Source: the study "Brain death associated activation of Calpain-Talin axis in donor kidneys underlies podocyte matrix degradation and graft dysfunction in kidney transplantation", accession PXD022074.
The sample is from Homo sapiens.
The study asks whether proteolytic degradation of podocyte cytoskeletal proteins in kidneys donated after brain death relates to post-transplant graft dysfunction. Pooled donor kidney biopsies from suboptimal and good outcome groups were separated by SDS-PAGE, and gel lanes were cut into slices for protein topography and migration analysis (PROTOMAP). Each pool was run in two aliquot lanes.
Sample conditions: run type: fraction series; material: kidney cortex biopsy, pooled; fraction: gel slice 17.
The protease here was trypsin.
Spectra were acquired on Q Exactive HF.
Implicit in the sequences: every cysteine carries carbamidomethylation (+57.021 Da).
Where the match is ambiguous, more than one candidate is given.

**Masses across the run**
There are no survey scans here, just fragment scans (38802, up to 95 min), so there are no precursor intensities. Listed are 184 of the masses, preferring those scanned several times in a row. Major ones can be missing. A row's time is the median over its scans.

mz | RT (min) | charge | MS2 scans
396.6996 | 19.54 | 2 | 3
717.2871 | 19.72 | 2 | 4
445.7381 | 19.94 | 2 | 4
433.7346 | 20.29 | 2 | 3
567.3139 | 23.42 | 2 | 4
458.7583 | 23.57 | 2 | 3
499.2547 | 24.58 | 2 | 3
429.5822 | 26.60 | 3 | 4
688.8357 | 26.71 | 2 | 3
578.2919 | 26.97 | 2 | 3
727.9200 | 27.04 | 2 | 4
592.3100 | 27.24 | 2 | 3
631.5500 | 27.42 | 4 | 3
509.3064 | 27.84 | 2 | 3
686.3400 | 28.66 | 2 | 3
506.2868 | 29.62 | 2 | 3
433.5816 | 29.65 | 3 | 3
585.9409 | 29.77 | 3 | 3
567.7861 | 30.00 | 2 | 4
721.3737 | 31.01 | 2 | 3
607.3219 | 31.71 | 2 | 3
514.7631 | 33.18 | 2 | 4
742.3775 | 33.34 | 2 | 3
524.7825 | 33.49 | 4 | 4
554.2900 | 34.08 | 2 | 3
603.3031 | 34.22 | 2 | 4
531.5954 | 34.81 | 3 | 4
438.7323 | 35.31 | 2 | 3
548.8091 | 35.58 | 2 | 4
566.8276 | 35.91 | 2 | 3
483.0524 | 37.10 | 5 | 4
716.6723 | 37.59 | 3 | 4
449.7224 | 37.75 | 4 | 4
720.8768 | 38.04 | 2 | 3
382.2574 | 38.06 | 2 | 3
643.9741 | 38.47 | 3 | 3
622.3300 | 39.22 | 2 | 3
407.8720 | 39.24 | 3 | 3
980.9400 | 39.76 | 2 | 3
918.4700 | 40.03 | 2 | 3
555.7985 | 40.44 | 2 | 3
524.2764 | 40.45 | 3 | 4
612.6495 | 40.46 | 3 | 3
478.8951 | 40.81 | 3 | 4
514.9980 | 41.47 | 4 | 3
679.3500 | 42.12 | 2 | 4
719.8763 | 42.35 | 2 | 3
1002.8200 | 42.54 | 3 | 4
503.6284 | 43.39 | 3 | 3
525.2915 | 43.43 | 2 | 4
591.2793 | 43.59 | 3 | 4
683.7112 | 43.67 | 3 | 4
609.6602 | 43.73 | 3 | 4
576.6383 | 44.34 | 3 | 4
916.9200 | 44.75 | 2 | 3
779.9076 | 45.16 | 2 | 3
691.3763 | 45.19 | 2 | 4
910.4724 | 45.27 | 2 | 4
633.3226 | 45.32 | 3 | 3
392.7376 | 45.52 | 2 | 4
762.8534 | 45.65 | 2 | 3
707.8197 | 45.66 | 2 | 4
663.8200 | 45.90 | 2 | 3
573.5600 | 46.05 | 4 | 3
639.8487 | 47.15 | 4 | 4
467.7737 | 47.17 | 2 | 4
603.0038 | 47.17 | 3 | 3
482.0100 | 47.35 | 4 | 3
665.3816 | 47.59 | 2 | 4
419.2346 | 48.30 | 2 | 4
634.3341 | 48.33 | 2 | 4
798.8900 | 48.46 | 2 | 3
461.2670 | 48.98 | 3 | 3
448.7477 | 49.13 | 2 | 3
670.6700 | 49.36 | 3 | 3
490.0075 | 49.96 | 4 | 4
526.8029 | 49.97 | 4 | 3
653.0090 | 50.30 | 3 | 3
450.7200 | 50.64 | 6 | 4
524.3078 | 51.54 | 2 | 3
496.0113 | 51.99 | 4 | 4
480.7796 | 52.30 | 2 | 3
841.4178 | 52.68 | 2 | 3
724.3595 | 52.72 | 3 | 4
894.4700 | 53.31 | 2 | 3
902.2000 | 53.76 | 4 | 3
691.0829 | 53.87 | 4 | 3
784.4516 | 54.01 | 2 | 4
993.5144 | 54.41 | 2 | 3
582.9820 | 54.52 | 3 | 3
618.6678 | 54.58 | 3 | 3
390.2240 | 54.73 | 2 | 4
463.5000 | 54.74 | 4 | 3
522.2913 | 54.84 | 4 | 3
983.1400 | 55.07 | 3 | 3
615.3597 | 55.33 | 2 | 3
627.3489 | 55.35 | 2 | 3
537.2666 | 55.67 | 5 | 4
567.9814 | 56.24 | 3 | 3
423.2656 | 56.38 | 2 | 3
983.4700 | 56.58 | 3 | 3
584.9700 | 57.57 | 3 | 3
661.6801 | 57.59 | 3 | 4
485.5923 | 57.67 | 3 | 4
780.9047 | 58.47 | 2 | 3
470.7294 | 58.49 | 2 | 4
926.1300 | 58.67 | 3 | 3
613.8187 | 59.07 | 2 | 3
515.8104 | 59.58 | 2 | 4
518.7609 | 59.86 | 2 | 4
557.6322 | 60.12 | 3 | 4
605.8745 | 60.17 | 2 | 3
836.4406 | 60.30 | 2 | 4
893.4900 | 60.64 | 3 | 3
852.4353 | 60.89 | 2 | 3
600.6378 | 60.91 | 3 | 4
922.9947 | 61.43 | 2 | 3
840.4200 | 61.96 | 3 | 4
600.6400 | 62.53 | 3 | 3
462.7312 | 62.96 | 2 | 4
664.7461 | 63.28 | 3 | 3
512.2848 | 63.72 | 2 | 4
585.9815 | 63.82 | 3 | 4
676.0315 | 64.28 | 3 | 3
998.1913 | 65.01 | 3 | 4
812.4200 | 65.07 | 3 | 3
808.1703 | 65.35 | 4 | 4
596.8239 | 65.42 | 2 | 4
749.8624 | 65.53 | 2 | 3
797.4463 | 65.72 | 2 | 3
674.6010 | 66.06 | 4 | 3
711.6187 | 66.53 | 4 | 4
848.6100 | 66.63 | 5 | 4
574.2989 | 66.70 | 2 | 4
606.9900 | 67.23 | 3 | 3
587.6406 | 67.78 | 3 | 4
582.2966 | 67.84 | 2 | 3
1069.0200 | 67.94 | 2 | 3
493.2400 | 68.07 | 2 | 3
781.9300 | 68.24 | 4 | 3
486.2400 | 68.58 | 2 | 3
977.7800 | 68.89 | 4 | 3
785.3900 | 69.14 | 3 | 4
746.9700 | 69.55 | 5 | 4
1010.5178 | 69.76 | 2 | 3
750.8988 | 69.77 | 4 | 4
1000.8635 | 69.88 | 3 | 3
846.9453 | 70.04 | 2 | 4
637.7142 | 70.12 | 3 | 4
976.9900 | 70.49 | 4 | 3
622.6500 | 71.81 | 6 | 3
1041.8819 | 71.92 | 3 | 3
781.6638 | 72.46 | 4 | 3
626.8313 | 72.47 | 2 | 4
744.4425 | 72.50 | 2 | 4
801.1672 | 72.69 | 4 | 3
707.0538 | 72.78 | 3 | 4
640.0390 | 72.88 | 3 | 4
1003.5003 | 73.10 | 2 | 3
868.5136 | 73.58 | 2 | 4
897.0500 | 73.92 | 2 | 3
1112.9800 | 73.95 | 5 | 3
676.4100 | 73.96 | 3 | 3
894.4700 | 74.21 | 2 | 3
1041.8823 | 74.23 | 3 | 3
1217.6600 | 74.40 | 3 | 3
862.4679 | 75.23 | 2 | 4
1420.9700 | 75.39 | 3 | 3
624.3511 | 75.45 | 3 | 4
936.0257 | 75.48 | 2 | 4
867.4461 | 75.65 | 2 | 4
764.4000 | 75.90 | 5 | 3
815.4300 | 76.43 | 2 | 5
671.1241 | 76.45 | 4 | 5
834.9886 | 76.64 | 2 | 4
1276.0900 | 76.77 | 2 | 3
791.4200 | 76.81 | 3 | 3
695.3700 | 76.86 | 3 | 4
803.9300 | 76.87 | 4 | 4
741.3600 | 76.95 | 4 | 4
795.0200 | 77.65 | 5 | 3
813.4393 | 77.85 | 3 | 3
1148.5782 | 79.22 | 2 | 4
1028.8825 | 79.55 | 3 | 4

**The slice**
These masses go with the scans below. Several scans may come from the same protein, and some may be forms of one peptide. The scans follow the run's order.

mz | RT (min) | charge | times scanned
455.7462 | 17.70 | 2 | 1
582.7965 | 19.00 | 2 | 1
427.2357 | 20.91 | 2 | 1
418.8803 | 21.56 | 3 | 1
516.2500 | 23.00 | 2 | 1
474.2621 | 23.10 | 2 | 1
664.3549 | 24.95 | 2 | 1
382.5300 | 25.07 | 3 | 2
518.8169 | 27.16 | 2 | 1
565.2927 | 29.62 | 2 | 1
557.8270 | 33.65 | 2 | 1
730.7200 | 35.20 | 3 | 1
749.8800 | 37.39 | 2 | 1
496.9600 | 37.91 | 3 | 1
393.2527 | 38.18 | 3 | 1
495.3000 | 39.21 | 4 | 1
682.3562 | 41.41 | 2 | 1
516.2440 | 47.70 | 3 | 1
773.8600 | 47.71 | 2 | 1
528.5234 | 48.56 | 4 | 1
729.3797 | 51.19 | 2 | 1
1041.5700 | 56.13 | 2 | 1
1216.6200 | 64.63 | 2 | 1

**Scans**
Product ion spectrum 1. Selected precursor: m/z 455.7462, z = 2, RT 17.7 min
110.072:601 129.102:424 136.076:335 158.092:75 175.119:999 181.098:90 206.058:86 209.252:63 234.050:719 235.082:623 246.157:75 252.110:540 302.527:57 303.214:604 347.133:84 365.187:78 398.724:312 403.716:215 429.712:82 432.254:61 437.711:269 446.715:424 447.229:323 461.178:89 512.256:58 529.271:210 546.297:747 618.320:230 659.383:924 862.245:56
Assignment: NHLNEKR
Match probability: 99%
Source protein: Required for meiotic nuclear division protein 1 homolog (RMND1, Q9NWS8)
Peak assignments: 110.072 immonium H, 158.092 y1-NH3, 175.119 y1, 235.082 b2-NH3, 252.110 b2, 303.214 y2, 365.187 b3, 398.724 y6^2+, 432.254 y3, 447.229 prec-NH3^2+, 529.271 y4-NH3, 546.297 y4, 659.383 y5

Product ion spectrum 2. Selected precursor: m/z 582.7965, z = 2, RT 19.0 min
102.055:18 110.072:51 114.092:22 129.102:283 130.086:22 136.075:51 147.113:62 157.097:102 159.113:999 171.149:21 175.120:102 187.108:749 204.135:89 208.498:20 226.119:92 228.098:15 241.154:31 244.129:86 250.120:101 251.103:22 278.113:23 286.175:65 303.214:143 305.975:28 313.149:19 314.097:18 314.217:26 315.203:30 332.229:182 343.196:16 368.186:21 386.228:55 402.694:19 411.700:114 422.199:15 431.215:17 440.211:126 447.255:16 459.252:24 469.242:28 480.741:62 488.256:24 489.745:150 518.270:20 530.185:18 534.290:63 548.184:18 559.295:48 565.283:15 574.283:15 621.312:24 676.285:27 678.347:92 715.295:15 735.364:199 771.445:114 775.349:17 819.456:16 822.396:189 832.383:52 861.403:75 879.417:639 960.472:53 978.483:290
Assignment: SVVGSGGSSDKGK
Match probability: 99%
Source protein: NAD-dependent protein deacetylase sirtuin-3, mitochondrial (SIRT3, Q9NTG7)
Peak assignments: 129.102 y1-H2O, 130.086 y1-NH3, 147.113 y1, 157.097 int VG, 159.113 a2, 187.108 b2, 204.135 y2, 244.129 int DK, 286.175 b3, 314.217 y3-H2O, 315.203 y3-NH3, 332.229 y3, 343.196 b4, 368.186 y8^2+, 402.694 y9-H2O^2+, 411.700 y9^2+, 440.211 y10^2+, 447.255 y4, 469.242 b6-H2O, 480.741 y11-H2O^2+, 489.745 y11^2+, 534.290 y5, 574.283 prec-NH3^2+, 621.312 y6, 678.347 y7, 735.364 y8, 822.396 y9, 861.403 y10-H2O, 879.417 y10, 960.472 y11-H2O, 978.483 y11

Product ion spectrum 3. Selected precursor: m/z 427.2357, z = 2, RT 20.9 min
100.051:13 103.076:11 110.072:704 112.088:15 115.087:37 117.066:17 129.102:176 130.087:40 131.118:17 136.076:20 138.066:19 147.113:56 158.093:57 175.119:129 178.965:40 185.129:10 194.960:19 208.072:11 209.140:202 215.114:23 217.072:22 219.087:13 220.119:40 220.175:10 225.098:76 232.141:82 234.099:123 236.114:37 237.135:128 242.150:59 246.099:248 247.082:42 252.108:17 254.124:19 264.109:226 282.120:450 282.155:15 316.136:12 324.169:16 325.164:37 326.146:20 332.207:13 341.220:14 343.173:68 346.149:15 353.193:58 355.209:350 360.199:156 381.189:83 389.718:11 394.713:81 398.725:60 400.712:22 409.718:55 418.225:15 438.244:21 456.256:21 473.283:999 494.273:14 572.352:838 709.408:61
Assignment: GSHVLQGR
Match probability: 99%
Source protein: Zinc-alpha-2-glycoprotein (AZGP1, P25311)
Peak assignments: 110.072 immonium H, 112.088 immonium R-NH3, 117.066 a2, 158.093 y1-NH3, 175.119 y1, 209.140 int HV-CO, 215.114 y2-NH3, 225.098 int SH, 232.141 y2, 237.135 int HV, 242.150 int LQ, 254.124 a3, 264.109 b3-H2O, 282.120 b3, 324.169 int SHV, 341.220 int VLQ, 343.173 y3-NH3, 353.193 a4, 355.209 y6^2+, 360.199 y3, 381.189 b4, 389.718 y7-H2O^2+, 398.725 y7^2+, 456.256 y4-NH3, 473.283 y4, 494.273 b5, 572.352 y5, 709.408 y6

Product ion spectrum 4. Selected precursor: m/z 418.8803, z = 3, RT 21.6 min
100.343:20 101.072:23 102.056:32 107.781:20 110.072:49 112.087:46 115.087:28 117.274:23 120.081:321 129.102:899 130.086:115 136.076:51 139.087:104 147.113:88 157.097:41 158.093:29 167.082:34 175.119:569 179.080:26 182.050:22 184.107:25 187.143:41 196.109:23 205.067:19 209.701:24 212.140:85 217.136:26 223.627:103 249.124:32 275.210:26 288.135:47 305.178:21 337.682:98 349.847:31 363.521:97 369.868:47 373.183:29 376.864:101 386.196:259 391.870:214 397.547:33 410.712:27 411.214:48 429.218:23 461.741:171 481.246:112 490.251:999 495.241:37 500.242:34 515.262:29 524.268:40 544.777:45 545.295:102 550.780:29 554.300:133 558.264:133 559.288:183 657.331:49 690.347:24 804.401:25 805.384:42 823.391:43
Assignment: M(ox)KGTFVERDR
Match probability: 99%
Source protein: U1 small nuclear ribonucleoprotein A (SNRPA, P09012)
Peak assignments: 102.056 immonium E, 112.087 immonium R-NH3, 120.081 immonium F, 158.093 y1-NH3, 167.082 b3^2+, 175.119 y1, 212.140 b2-CH4SO, 223.627 y3^2+, 249.124 int TF, 337.682 y5^2+, 369.868 y9^3+, 397.547 prec-CH4SO^3+, 411.214 y6^2+, 429.218 y3-NH3, 461.741 y7^2+, 481.246 y8-H2O^2+, 490.251 y8^2+, 545.295 y9-H2O^2+, 554.300 y9^2+, 558.264 y4-NH3, 657.331 y5-NH3, 804.401 y6-NH3

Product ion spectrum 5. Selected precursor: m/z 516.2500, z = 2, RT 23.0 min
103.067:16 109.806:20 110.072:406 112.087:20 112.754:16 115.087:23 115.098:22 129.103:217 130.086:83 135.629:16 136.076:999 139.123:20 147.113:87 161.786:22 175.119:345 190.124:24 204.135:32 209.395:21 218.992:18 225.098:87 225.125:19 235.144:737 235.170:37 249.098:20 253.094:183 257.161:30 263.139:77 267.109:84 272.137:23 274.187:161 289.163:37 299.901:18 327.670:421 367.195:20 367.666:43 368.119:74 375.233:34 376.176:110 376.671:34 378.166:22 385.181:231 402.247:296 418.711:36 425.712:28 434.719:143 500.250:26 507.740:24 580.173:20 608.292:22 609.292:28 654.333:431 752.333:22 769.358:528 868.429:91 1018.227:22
Assignment: YVDHDLNR
Match probability: 99%
Source protein: N-acyl-aromatic-L-amino acid amidohydrolase (carboxylate-forming) (ACY3, Q96HD9)
Peak assignments: 110.072 immonium H, 112.087 immonium R-NH3, 136.076 immonium Y, 175.119 y1, 225.098 int DH-CO, 235.144 a2, 253.094 int DH, 263.139 b2, 272.137 y2-NH3, 289.163 y2, 327.670 y5^2+, 368.119 int DHD, 376.176 y6-H2O^2+, 376.671 y6-NH3^2+, 378.166 b3, 385.181 y6^2+, 402.247 y3, 425.712 y7-H2O^2+, 434.719 y7^2+, 500.250 y4-NH3, 507.740 prec-NH3^2+, 654.333 y5, 752.333 y6-NH3, 769.358 y6, 868.429 y7

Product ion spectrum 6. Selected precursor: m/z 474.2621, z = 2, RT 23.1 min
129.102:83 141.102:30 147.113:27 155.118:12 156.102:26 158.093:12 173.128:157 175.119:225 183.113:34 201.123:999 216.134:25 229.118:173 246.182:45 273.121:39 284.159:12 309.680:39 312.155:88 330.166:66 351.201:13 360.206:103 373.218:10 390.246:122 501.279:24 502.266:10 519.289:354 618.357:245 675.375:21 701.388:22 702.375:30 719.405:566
Assignment: DITVESKR
Match probability: 99%
Source protein: Translin-associated protein X (TSNAX, Q99598)
Peak assignments: 158.093 y1-NH3, 175.119 y1, 201.123 a2, 216.134 int SK, 229.118 b2, 309.680 y5^2+, 312.155 b3-H2O, 330.166 b3, 351.201 y6-H2O^2+, 360.206 y6^2+, 373.218 y3-NH3, 390.246 y3, 501.279 y4-H2O, 502.266 y4-NH3, 519.289 y4, 618.357 y5, 701.388 y6-H2O, 702.375 y6-NH3, 719.405 y6

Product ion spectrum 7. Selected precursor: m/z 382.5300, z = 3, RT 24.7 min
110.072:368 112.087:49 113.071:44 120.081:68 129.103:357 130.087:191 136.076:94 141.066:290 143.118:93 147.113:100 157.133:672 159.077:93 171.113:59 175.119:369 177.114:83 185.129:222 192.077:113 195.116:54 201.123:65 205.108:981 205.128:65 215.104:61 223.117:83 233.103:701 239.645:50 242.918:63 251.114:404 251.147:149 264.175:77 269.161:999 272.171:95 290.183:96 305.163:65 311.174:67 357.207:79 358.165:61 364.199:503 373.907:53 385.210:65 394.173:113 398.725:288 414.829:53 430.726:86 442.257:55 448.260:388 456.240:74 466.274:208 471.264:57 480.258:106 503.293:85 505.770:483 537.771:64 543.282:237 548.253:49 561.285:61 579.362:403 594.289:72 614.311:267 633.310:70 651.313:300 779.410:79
Assignment: ADVM(ox)ADRVPR
Match probability: 90%
Source protein: NAD-dependent protein deacetylase sirtuin-3, mitochondrial (SIRT3, Q9NTG7)
Peak assignments: 112.087 immonium R-NH3, 159.077 a2, 175.119 y1, 264.175 y4^2+, 272.171 y2, 357.207 y6^2+, 398.725 y7-CH4SO^2+, 430.726 y7^2+, 448.260 y8-CH4SO^2+, 480.258 y8^2+, 505.770 y9-CH4SO^2+, 537.771 y9^2+

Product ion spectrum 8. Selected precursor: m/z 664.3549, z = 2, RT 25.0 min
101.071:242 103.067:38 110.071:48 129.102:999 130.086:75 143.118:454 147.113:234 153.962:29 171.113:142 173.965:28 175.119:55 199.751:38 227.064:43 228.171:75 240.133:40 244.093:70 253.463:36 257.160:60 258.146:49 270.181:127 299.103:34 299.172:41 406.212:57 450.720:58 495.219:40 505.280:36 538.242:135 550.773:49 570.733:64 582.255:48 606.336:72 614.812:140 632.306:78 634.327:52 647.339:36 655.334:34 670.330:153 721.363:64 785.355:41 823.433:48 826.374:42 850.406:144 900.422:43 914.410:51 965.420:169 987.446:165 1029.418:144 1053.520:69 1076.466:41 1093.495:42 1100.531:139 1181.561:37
Assignment: VKLSHEEVMQK
Match probability: 99%
Source protein: Required for meiotic nuclear division protein 1 homolog (RMND1, Q9NWS8)
Peak assignments: 101.071 immonium Q, 110.071 immonium H, 129.102 y1-H2O, 130.086 y1-NH3, 147.113 y1, 228.171 b2, 257.160 y2-H2O, 258.146 y2-NH3, 406.212 y3, 450.720 y7^2+, 495.219 int HEEV, 505.280 y4, 550.773 y9^2+, 614.812 y10^2+, 634.327 y5, 823.433 b7, 900.422 y7, 987.446 y8, 1053.520 b9, 1100.531 y9

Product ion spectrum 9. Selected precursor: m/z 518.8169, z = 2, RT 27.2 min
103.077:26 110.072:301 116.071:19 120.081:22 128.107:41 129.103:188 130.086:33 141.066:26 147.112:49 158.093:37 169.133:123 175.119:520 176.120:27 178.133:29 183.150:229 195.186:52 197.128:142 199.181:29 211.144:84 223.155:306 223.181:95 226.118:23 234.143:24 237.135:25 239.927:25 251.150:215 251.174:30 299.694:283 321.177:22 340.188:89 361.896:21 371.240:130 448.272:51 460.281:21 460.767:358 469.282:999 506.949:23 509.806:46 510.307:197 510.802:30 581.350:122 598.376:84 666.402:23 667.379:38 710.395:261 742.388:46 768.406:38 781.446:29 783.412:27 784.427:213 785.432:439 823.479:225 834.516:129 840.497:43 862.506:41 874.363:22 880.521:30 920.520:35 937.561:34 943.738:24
Assignment: VPLEARPVR
Match probability: 95%
Source protein: Phosphopantothenate--cysteine ligase (PPCS, Q9HAB8)
Peak assignments: 158.093 y1-NH3, 169.133 a2, 175.119 y1, 176.120 y1 iso1, 183.150 int PL-CO, 197.128 b2, 211.144 int PL, 299.694 y5^2+, 340.188 int PLE, 371.240 y3, 460.281 y8-H2O^2+, 460.767 y8-NH3^2+, 469.282 y8^2+, 509.806 prec-H2O^2+, 510.307 prec-NH3^2+, 581.350 y5-NH3, 598.376 y5, 666.402 b6, 710.395 y6-NH3, 823.479 y7-NH3, 834.516 a8, 840.497 y7, 862.506 b8, 920.520 y8-NH3, 937.561 y8

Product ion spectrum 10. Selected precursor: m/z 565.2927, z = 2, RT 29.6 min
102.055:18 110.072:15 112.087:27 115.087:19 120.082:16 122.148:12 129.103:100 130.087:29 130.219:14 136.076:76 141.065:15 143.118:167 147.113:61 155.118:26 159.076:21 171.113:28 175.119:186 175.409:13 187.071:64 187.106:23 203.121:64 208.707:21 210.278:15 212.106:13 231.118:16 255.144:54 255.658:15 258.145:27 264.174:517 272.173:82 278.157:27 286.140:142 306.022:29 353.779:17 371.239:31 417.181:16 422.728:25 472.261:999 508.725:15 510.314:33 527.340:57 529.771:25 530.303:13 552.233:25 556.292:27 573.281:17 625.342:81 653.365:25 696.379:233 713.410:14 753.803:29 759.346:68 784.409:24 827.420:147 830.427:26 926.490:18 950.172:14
Relative to scan 7, the neutral mass is about 16.00 Da lighter. Recurring here: scan 7's y1 and y2. Moved by the same mass, divided by the ion's charge: scan 7's y7^2+ to 422.728, y8^2+ to 472.261, y9^2+ to 529.771.
Assignment: ADVMADRVPR
Match probability: 99%
Source protein: NAD-dependent protein deacetylase sirtuin-3, mitochondrial (SIRT3, Q9NTG7)
Peak assignments: 112.087 immonium R-NH3, 159.076 a2, 175.119 y1, 187.071 b2, 203.121 int VM-CO, 231.118 int VM, 255.144 y2-NH3, 258.145 a3, 272.173 y2, 286.140 b3, 371.239 y3, 417.181 b4, 422.728 y7^2+, 472.261 y8^2+, 510.314 y4-NH3, 527.340 y4, 529.771 y9^2+, 556.292 prec-H2O^2+, 625.342 y5-NH3, 696.379 y6-NH3, 713.410 y6, 759.346 b7, 827.420 y7-NH3, 926.490 y8-NH3

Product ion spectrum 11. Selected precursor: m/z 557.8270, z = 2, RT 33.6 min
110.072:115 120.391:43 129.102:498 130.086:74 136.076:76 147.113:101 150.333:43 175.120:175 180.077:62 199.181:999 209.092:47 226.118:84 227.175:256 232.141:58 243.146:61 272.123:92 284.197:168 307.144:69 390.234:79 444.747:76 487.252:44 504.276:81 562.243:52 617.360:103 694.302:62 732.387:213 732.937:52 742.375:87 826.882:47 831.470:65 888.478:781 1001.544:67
Assignment: IIGVDINKDK
Match probability: 99%
Source protein: Alcohol dehydrogenase class-3 (ADH5, P11766)
Peak assignments: 129.102 y1-H2O, 130.086 y1-NH3, 147.113 y1, 199.181 a2, 227.175 b2, 243.146 int NK, 272.123 int GVD, 284.197 b3, 390.234 y3, 444.747 y8^2+, 487.252 y4-NH3, 504.276 y4, 617.360 y5, 732.387 y6, 888.478 y8

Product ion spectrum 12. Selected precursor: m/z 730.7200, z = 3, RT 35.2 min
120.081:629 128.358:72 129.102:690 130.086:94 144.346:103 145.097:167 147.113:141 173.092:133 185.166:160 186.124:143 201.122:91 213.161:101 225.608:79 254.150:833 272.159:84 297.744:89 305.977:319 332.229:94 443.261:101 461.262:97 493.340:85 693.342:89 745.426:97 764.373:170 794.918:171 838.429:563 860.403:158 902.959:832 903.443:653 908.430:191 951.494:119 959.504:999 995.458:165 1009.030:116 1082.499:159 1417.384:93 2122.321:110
Assignment: no confident match

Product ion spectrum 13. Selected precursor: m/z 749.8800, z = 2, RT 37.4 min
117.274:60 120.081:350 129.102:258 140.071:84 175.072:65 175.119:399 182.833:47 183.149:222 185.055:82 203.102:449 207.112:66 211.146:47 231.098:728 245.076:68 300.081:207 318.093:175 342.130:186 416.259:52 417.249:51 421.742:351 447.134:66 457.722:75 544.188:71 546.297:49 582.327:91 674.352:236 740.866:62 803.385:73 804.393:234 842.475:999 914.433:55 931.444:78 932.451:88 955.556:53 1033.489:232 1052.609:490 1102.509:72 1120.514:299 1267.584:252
Assignment: DSDEPIPAKELER
Match probability: 99%
Source protein: Glyoxylate reductase/hydroxypyruvate reductase (GRHPR, Q9UBQ7)
Peak assignments: 175.072 a2, 175.119 y1, 183.149 int PI-CO, 185.055 b2-H2O, 211.146 int PI, 245.076 int DE, 300.081 b3-H2O, 318.093 b3, 342.130 int DEP, 417.249 y3, 421.742 y7^2+, 447.134 b4, 544.188 b5, 546.297 y4, 582.327 y10-H2O^2+, 740.866 prec-H2O^2+, 842.475 y7, 955.556 y8, 1052.609 y9

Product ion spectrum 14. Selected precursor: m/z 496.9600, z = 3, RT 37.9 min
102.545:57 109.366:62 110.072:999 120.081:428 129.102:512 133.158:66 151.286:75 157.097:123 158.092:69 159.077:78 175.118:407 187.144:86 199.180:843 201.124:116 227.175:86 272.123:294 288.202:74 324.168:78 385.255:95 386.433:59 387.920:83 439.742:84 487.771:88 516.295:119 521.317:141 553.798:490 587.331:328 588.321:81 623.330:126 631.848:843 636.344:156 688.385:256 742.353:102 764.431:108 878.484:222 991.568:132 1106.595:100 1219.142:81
Compared with scan 11, this peptide measures about 374.22 Da heavier. Recurring here: scan 11's b2. Moved by the same mass, divided by the ion's charge: that scan's y4 to 878.484 (y7 here), y5 to 991.568 (y8 here), y6 to 1106.595 (y9 here), y8^2+ to 631.848 (y11^2+ here).
Assignment: IIGVDINKDKFAR
Match probability: 90%
Source protein: Alcohol dehydrogenase class-3 (ADH5, P11766)
Peak assignments: 120.081 immonium F, 129.102 int GV-CO, 157.097 int GV, 158.092 y1-NH3, 175.118 y1, 199.180 a2, 227.175 b2, 272.123 int GVD, 439.742 y7^2+, 487.771 y8-NH3^2+, 521.317 y4, 553.798 y9^2+, 623.330 y11-NH3^2+, 631.848 y11^2+, 636.344 y5, 688.385 y12^2+, 764.431 y6, 878.484 y7, 991.568 y8, 1106.595 y9

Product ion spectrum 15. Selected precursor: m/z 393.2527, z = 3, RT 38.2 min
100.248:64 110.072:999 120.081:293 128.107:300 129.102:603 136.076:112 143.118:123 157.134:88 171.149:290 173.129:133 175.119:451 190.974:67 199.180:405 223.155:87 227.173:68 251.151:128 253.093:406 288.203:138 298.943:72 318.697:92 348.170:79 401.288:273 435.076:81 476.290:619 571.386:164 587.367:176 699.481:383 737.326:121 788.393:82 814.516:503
Assignment: LLHDKGLLLR
Match probability: 99%
Source protein: NAD-dependent protein deacetylase sirtuin-3, mitochondrial (SIRT3, Q9NTG7)
Peak assignments: 110.072 immonium H, 175.119 y1, 199.180 a2, 223.155 int LH-CO, 227.173 b2, 251.151 int LH, 253.093 int HD, 288.203 y2, 401.288 y3, 476.290 y8^2+, 571.386 y5, 699.481 y6, 814.516 y7

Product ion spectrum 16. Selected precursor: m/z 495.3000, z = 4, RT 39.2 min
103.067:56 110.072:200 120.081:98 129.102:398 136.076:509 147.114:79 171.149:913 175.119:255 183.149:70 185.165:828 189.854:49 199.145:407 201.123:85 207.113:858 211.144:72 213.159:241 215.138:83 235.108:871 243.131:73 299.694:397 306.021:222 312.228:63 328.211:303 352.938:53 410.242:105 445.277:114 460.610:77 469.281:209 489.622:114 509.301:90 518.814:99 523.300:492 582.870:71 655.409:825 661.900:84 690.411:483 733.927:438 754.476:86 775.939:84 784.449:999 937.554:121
Against scan 9, this peptide measures about 941.55 Da heavier. Recurring here: that scan's y1, y5^2+, y8 and y8^2+.
Assignment: VVLVTSGGTKVPLEARPVR
Match probability: 99%
Source protein: Phosphopantothenate--cysteine ligase (PPCS, Q9HAB8)
Peak assignments: 171.149 a2, 175.119 y1, 183.149 int PL-CO, 185.165 int VL-CO, 199.145 b2, 201.123 int VT, 211.144 int PL, 213.159 int VL, 299.694 y5^2+, 312.228 b3, 460.610 y13^3+, 469.281 y8^2+, 489.622 y14^3+, 518.814 y9^2+, 523.300 y15^3+, 582.870 y10^2+, 661.900 y12^2+, 690.411 y13^2+, 733.927 y14^2+, 775.939 y15-NH3^2+, 784.449 y15^2+, 937.554 y8

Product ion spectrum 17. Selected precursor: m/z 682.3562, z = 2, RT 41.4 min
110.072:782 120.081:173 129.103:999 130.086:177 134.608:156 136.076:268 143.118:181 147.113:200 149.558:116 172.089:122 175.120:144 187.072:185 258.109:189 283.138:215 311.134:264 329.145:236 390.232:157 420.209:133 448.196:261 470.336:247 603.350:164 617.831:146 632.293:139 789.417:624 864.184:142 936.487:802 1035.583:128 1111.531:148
Assignment: EGAAVFWNVKDK
Match probability: 99%
Source protein: Required for meiotic nuclear division protein 1 homolog (RMND1, Q9NWS8)
Peak assignments: 120.081 immonium F, 129.103 y1-H2O, 130.086 y1-NH3, 147.113 y1, 187.072 b2, 258.109 b3, 311.134 b4-H2O, 329.145 b4, 390.232 y3, 448.196 int FWN, 603.350 y5, 617.831 y11^2+, 789.417 y6, 936.487 y7, 1035.583 y8

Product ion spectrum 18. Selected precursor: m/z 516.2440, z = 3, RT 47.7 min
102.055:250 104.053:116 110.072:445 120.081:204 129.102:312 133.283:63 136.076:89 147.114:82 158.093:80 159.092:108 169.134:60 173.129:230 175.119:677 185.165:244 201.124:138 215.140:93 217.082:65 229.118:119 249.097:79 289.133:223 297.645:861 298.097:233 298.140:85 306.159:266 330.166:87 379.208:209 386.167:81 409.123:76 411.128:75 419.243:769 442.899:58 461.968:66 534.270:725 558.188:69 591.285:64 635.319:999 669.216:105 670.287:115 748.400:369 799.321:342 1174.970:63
Assignment: LQHCMELTDLMR
Match probability: 99%
Source protein: Required for meiotic nuclear division protein 1 homolog (RMND1, Q9NWS8)
Peak assignments: 102.055 immonium E, 104.053 immonium M, 110.072 immonium H, 158.093 y1-NH3, 175.119 y1, 201.124 int DL-CO, 215.140 int LT, 217.082 int TD, 229.118 int DL, 289.133 y2-NH3, 298.097 int HC, 306.159 y2, 330.166 int LTD, 379.208 b3, 419.243 y3, 534.270 y4, 635.319 y5, 748.400 y6, 799.321 b6

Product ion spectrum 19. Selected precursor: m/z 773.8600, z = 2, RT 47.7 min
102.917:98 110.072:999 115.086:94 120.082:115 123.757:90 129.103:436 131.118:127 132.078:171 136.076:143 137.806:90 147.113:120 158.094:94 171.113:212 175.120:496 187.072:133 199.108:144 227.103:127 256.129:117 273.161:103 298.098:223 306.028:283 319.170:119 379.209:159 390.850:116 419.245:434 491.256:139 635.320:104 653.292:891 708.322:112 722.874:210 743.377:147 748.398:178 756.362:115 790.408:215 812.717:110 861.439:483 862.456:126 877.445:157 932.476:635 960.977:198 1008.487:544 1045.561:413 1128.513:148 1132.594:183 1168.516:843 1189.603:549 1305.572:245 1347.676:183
Same neutral mass as scan 18, at another charge and at about the same time. Recurring here: scan 18's b3, y1, y3, y5 and y6.
Assignment: LQHCMELTDLMR
Match probability: 99%
Source protein: Required for meiotic nuclear division protein 1 homolog (RMND1, Q9NWS8)
Peak assignments: 110.072 immonium H, 158.094 y1-NH3, 175.120 y1, 298.098 int HC, 379.209 b3, 419.245 y3, 635.320 y5, 653.292 y10^2+, 708.322 y11-H2O^2+, 748.398 y6, 877.445 y7, 1008.487 y8, 1168.516 y9, 1305.572 y10
Apparently also in the isolation window: TPGTGSLAAAVETASGR/2 at m/z 773.40, with 199.108 b2, 256.129 b3, 319.170 y3, 491.256 y5, 790.408 y8, 861.439 y9, 932.476 y10, 1045.561 y11, 1132.594 y12

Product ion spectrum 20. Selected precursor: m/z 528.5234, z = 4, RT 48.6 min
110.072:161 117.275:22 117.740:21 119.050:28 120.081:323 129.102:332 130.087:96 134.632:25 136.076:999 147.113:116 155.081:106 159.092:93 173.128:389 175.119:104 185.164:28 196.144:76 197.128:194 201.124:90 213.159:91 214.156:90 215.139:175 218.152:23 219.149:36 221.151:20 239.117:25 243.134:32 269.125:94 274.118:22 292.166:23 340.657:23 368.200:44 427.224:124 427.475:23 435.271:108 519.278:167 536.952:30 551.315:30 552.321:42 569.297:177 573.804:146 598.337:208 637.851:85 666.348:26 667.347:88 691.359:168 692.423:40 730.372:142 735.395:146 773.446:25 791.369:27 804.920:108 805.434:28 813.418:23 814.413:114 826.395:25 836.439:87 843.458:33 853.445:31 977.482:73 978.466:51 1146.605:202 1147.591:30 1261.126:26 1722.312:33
Assignment: ELYPGNYKPNVTHYFLR
Match probability: 99%
Source protein: NAD-dependent protein deacetylase sirtuin-3, mitochondrial (SIRT3, Q9NTG7)
Peak assignments: 110.072 immonium H, 120.081 immonium F, 136.076 immonium Y, 155.081 int PG, 173.128 int VT-CO, 175.119 y1, 201.124 int VT, 215.139 a2, 243.134 b2, 269.125 int PGN, 292.166 int YK, 368.200 y5^2+, 427.224 y14^4+, 427.475 y14^4+ iso1, 435.271 y3, 536.952 y13^3+, 569.297 y14^3+, 573.804 y9^2+, 598.337 y4, 637.851 y10^2+, 735.395 y5, 804.920 y13^2+, 836.439 y6, 853.445 y14^2+, 1146.605 y9

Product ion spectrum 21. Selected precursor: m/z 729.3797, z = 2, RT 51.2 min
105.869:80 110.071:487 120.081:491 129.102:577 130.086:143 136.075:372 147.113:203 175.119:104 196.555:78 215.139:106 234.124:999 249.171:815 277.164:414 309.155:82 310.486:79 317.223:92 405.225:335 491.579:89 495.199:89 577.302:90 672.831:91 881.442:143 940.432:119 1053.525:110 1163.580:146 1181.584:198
Assignment: (+26)-IHQIEYAMEAVK
Match probability: 35%
Source protein: Proteasome subunit alpha type-1 (PSMA1, P25786), if the peptide is right
Peak assignments: 110.071 immonium H, 129.102 y1-H2O, 130.086 y1-NH3, 136.075 immonium Y, 147.113 y1, 249.171 a2, 277.164 b2, 317.223 y3, 405.225 b3, 577.302 y5, 881.442 b7, 940.432 y8, 1053.525 y9, 1163.580 y10-H2O, 1181.584 y10

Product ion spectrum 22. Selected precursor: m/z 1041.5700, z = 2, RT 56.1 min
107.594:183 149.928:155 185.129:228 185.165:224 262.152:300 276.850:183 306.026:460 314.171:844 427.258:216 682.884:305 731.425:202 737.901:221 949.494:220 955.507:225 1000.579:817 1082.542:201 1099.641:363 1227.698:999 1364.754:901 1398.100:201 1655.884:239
Assignment: ALEIYQHQVVVANILESR
Match probability: 90%
Source protein: Phosphopantothenate--cysteine ligase (PPCS, Q9HAB8)
Peak assignments: 185.129 b2, 262.152 y2, 314.171 b3, 427.258 b4, 682.884 y12^2+, 737.901 y13-H2O^2+, 949.494 y16^2+, 1000.579 y9, 1082.542 b9, 1099.641 y10, 1227.698 y11, 1364.754 y12, 1655.884 y14

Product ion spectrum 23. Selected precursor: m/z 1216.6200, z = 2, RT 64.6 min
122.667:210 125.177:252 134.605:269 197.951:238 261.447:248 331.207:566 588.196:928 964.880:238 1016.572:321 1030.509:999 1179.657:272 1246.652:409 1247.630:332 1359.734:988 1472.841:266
Assignment: ITSAPDMEDILTESEIKLDGVR
Match probability: 90%
Source protein: Translin-associated protein X (TSNAX, Q99598)
Peak assignments: 331.207 y3, 588.196 int PDMED, 1016.572 y9, 1030.509 y18^2+, 1246.652 y11, 1359.734 y12, 1472.841 y13

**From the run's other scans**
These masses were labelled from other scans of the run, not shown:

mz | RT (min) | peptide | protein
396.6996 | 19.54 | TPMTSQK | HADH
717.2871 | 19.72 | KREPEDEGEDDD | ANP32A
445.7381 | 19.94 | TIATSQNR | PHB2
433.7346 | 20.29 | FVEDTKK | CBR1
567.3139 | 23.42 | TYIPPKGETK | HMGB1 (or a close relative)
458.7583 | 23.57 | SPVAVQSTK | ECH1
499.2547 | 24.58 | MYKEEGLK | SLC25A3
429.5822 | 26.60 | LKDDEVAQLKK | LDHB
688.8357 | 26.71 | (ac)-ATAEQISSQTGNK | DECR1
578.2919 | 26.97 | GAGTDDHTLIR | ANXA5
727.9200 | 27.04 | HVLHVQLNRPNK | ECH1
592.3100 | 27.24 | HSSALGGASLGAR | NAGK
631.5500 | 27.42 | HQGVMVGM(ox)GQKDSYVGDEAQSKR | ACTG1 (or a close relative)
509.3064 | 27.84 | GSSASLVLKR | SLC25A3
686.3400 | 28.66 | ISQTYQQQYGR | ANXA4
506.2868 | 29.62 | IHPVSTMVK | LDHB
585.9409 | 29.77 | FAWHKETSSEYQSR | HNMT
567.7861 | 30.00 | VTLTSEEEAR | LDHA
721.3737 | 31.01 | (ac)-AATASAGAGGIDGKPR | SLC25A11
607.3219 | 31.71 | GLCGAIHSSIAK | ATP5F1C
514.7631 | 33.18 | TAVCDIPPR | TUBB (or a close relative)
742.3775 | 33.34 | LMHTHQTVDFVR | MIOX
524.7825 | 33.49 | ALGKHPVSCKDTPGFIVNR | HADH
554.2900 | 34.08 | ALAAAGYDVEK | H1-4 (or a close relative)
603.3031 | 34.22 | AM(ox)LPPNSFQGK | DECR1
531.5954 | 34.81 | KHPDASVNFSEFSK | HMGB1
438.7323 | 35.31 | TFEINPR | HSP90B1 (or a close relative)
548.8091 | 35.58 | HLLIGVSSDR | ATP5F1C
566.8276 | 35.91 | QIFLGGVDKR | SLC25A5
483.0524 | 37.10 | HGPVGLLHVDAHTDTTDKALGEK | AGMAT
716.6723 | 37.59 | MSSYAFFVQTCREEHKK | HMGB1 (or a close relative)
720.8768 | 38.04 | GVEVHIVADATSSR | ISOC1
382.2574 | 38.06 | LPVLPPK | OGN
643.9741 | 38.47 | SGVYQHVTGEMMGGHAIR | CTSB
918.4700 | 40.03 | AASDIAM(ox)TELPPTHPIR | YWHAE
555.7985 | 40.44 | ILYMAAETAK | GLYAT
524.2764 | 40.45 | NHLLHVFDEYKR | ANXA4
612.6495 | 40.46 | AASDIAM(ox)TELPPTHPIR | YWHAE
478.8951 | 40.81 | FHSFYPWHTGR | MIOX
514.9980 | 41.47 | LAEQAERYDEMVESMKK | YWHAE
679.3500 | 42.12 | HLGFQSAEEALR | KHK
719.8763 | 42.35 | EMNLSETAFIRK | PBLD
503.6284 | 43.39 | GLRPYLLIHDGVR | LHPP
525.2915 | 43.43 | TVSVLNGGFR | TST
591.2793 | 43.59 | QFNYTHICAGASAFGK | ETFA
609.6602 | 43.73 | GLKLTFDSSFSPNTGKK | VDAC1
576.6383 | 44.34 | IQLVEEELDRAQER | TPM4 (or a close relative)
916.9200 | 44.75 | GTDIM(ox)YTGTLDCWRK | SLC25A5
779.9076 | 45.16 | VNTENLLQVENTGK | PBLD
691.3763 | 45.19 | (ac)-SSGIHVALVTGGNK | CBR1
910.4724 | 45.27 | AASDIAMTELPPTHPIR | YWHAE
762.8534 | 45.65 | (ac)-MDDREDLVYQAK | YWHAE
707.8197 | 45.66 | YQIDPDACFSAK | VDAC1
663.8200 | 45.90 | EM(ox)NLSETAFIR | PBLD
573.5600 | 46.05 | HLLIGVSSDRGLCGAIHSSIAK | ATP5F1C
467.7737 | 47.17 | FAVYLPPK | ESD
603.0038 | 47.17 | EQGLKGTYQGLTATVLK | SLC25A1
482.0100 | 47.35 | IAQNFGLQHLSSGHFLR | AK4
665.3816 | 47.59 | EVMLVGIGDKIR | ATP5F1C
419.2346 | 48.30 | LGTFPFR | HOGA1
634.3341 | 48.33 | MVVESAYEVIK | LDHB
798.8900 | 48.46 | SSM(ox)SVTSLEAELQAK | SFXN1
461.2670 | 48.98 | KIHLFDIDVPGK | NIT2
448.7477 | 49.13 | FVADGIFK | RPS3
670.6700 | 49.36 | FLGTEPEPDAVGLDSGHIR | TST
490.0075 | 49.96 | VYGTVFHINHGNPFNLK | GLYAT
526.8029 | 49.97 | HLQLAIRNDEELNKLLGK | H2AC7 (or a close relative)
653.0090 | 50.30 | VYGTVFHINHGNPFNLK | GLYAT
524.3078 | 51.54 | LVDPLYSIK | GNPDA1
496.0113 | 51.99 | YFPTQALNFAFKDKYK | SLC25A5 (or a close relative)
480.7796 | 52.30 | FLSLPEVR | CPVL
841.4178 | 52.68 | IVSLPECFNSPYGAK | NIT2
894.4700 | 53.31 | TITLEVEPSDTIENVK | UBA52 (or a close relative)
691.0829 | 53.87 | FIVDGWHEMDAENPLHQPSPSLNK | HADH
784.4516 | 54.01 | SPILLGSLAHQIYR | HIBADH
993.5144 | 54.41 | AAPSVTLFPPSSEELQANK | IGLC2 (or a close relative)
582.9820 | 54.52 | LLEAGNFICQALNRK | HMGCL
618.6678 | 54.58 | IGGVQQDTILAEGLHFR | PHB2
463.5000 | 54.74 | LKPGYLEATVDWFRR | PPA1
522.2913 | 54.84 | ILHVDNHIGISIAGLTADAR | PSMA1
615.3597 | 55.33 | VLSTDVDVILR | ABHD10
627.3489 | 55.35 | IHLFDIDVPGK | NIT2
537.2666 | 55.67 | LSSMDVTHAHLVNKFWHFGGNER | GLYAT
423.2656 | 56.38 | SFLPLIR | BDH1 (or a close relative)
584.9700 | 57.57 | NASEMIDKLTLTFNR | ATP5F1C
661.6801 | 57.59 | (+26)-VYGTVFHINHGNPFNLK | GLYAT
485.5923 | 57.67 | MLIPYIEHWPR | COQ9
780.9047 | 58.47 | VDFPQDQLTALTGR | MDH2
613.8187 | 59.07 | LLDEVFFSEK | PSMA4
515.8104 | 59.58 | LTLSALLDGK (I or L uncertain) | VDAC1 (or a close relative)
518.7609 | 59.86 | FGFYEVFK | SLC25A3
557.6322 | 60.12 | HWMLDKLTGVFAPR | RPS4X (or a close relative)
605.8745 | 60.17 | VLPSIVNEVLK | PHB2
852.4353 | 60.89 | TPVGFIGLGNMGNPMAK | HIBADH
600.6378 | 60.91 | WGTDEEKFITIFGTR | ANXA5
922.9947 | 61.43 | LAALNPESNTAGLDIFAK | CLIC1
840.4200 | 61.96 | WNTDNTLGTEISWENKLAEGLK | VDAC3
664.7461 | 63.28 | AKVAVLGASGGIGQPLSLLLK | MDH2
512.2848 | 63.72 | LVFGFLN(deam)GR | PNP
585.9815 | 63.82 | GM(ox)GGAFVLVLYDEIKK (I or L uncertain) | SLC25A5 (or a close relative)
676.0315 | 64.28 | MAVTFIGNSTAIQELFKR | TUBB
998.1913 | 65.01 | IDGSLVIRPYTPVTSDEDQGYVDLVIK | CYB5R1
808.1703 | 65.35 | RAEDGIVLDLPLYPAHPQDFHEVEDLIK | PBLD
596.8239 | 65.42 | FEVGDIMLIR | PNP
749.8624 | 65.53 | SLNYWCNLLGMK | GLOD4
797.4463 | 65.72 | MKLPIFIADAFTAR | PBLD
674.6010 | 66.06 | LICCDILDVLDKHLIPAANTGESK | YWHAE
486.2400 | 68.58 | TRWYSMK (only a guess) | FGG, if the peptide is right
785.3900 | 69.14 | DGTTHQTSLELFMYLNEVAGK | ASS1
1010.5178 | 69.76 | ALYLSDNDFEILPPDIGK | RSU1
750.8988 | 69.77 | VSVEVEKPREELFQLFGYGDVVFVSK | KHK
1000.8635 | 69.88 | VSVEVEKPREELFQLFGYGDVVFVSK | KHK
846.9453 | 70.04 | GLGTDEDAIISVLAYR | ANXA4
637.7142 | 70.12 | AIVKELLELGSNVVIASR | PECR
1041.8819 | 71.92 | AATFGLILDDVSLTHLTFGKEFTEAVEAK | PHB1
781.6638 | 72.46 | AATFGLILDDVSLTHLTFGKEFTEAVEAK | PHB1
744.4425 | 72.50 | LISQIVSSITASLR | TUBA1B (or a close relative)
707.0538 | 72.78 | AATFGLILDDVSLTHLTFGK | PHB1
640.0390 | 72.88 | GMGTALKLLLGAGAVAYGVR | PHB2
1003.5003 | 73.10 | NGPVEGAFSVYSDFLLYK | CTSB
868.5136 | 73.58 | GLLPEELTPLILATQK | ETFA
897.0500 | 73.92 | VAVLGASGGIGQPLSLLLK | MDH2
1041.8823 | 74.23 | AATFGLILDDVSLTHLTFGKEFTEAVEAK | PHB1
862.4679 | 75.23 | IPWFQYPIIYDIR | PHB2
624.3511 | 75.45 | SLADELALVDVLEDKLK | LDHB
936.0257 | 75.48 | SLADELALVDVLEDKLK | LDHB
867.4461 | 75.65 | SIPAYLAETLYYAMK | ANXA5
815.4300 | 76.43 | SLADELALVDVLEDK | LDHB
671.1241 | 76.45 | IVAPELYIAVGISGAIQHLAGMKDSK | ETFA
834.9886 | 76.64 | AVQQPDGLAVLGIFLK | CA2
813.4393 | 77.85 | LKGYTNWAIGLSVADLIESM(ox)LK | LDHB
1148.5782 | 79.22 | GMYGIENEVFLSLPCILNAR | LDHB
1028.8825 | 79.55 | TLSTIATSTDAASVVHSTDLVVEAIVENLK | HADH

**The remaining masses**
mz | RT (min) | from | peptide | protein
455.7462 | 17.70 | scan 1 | NHLNEKR | RMND1
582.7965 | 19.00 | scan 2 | SVVGSGGSSDKGK | SIRT3
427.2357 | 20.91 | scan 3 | GSHVLQGR | AZGP1
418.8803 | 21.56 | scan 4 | M(ox)KGTFVERDR | SNRPA
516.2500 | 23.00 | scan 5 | YVDHDLNR | ACY3
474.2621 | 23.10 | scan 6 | DITVESKR | TSNAX
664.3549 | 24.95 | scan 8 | VKLSHEEVMQK | RMND1
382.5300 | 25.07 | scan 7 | ADVM(ox)ADRVPR | SIRT3
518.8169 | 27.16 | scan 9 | VPLEARPVR | PPCS
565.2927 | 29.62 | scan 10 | ADVMADRVPR | SIRT3
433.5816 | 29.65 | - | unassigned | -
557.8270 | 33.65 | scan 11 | IIGVDINKDK | ADH5
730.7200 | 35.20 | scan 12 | unassigned | -
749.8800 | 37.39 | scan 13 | DSDEPIPAKELER | GRHPR
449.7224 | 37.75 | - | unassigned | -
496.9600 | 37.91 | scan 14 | IIGVDINKDKFAR | ADH5
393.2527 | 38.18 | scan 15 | LLHDKGLLLR | SIRT3
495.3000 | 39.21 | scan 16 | VVLVTSGGTKVPLEARPVR | PPCS
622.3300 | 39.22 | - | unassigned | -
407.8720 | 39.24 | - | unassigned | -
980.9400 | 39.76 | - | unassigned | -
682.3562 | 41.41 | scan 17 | EGAAVFWNVKDK | RMND1
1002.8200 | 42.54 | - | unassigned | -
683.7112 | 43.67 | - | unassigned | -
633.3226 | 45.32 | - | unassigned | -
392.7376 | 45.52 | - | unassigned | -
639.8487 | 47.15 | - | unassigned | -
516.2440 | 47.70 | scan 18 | LQHCMELTDLMR | RMND1
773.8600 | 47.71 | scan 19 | LQHCMELTDLMR | RMND1
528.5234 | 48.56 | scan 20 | ELYPGNYKPNVTHYFLR | SIRT3
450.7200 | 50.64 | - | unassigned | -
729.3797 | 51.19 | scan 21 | (+26)-IHQIEYAMEAVK (only a guess) | PSMA1, if the peptide is right
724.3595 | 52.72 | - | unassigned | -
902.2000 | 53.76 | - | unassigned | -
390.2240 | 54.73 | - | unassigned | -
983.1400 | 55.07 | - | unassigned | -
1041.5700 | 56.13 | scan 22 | ALEIYQHQVVVANILESR | PPCS
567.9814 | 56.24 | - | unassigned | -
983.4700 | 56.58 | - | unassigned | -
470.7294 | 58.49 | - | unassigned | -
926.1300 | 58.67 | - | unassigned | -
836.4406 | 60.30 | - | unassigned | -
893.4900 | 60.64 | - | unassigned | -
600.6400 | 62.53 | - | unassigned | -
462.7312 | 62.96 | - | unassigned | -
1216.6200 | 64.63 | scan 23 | ITSAPDMEDILTESEIKLDGVR | TSNAX
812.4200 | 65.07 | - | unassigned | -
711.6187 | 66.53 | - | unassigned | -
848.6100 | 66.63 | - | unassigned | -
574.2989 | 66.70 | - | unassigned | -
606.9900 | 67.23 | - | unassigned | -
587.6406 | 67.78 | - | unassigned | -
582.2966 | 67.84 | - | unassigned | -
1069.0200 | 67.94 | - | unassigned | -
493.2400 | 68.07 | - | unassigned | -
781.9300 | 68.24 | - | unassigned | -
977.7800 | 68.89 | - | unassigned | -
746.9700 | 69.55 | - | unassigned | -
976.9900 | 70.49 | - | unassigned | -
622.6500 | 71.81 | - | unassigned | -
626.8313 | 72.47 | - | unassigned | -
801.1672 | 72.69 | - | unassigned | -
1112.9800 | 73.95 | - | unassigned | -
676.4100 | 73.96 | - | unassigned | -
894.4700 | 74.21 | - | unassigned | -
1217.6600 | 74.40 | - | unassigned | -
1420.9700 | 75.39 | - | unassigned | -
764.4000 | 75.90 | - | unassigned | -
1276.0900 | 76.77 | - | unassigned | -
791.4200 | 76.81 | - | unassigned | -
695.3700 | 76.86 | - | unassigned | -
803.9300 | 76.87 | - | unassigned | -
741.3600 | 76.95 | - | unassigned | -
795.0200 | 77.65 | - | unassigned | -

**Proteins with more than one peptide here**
- Scans 1, 8, 17, 18 and 19: 4 peptides of Required for meiotic nuclear division protein 1 homolog (RMND1, Q9NWS8). These scans cover residues 231-242, 342-352 and 406-424 of its 449 residues.
- Scans 2, 7, 10, 15 and 20: 4 peptides of NAD-dependent protein deacetylase sirtuin-3, mitochondrial (SIRT3, Q9NTG7). These scans cover residues 110-122, 198-224 and 270-279 of its 399 residues.
- Scans 6 and 23: 2 peptides of Translin-associated protein X (TSNAX, Q99598). These scans cover residues 62-69 and 77-98 of its 290 residues.
- Scans 9, 16 and 22: 3 peptides of Phosphopantothenate--cysteine ligase (PPCS, Q9HAB8). These scans cover residues 37-55 and 246-263 of its 311 residues.
- Scans 11 and 14: 2 peptides of Alcohol dehydrogenase class-3 (ADH5, P11766). These scans cover residues 219-231 of its 374 residues.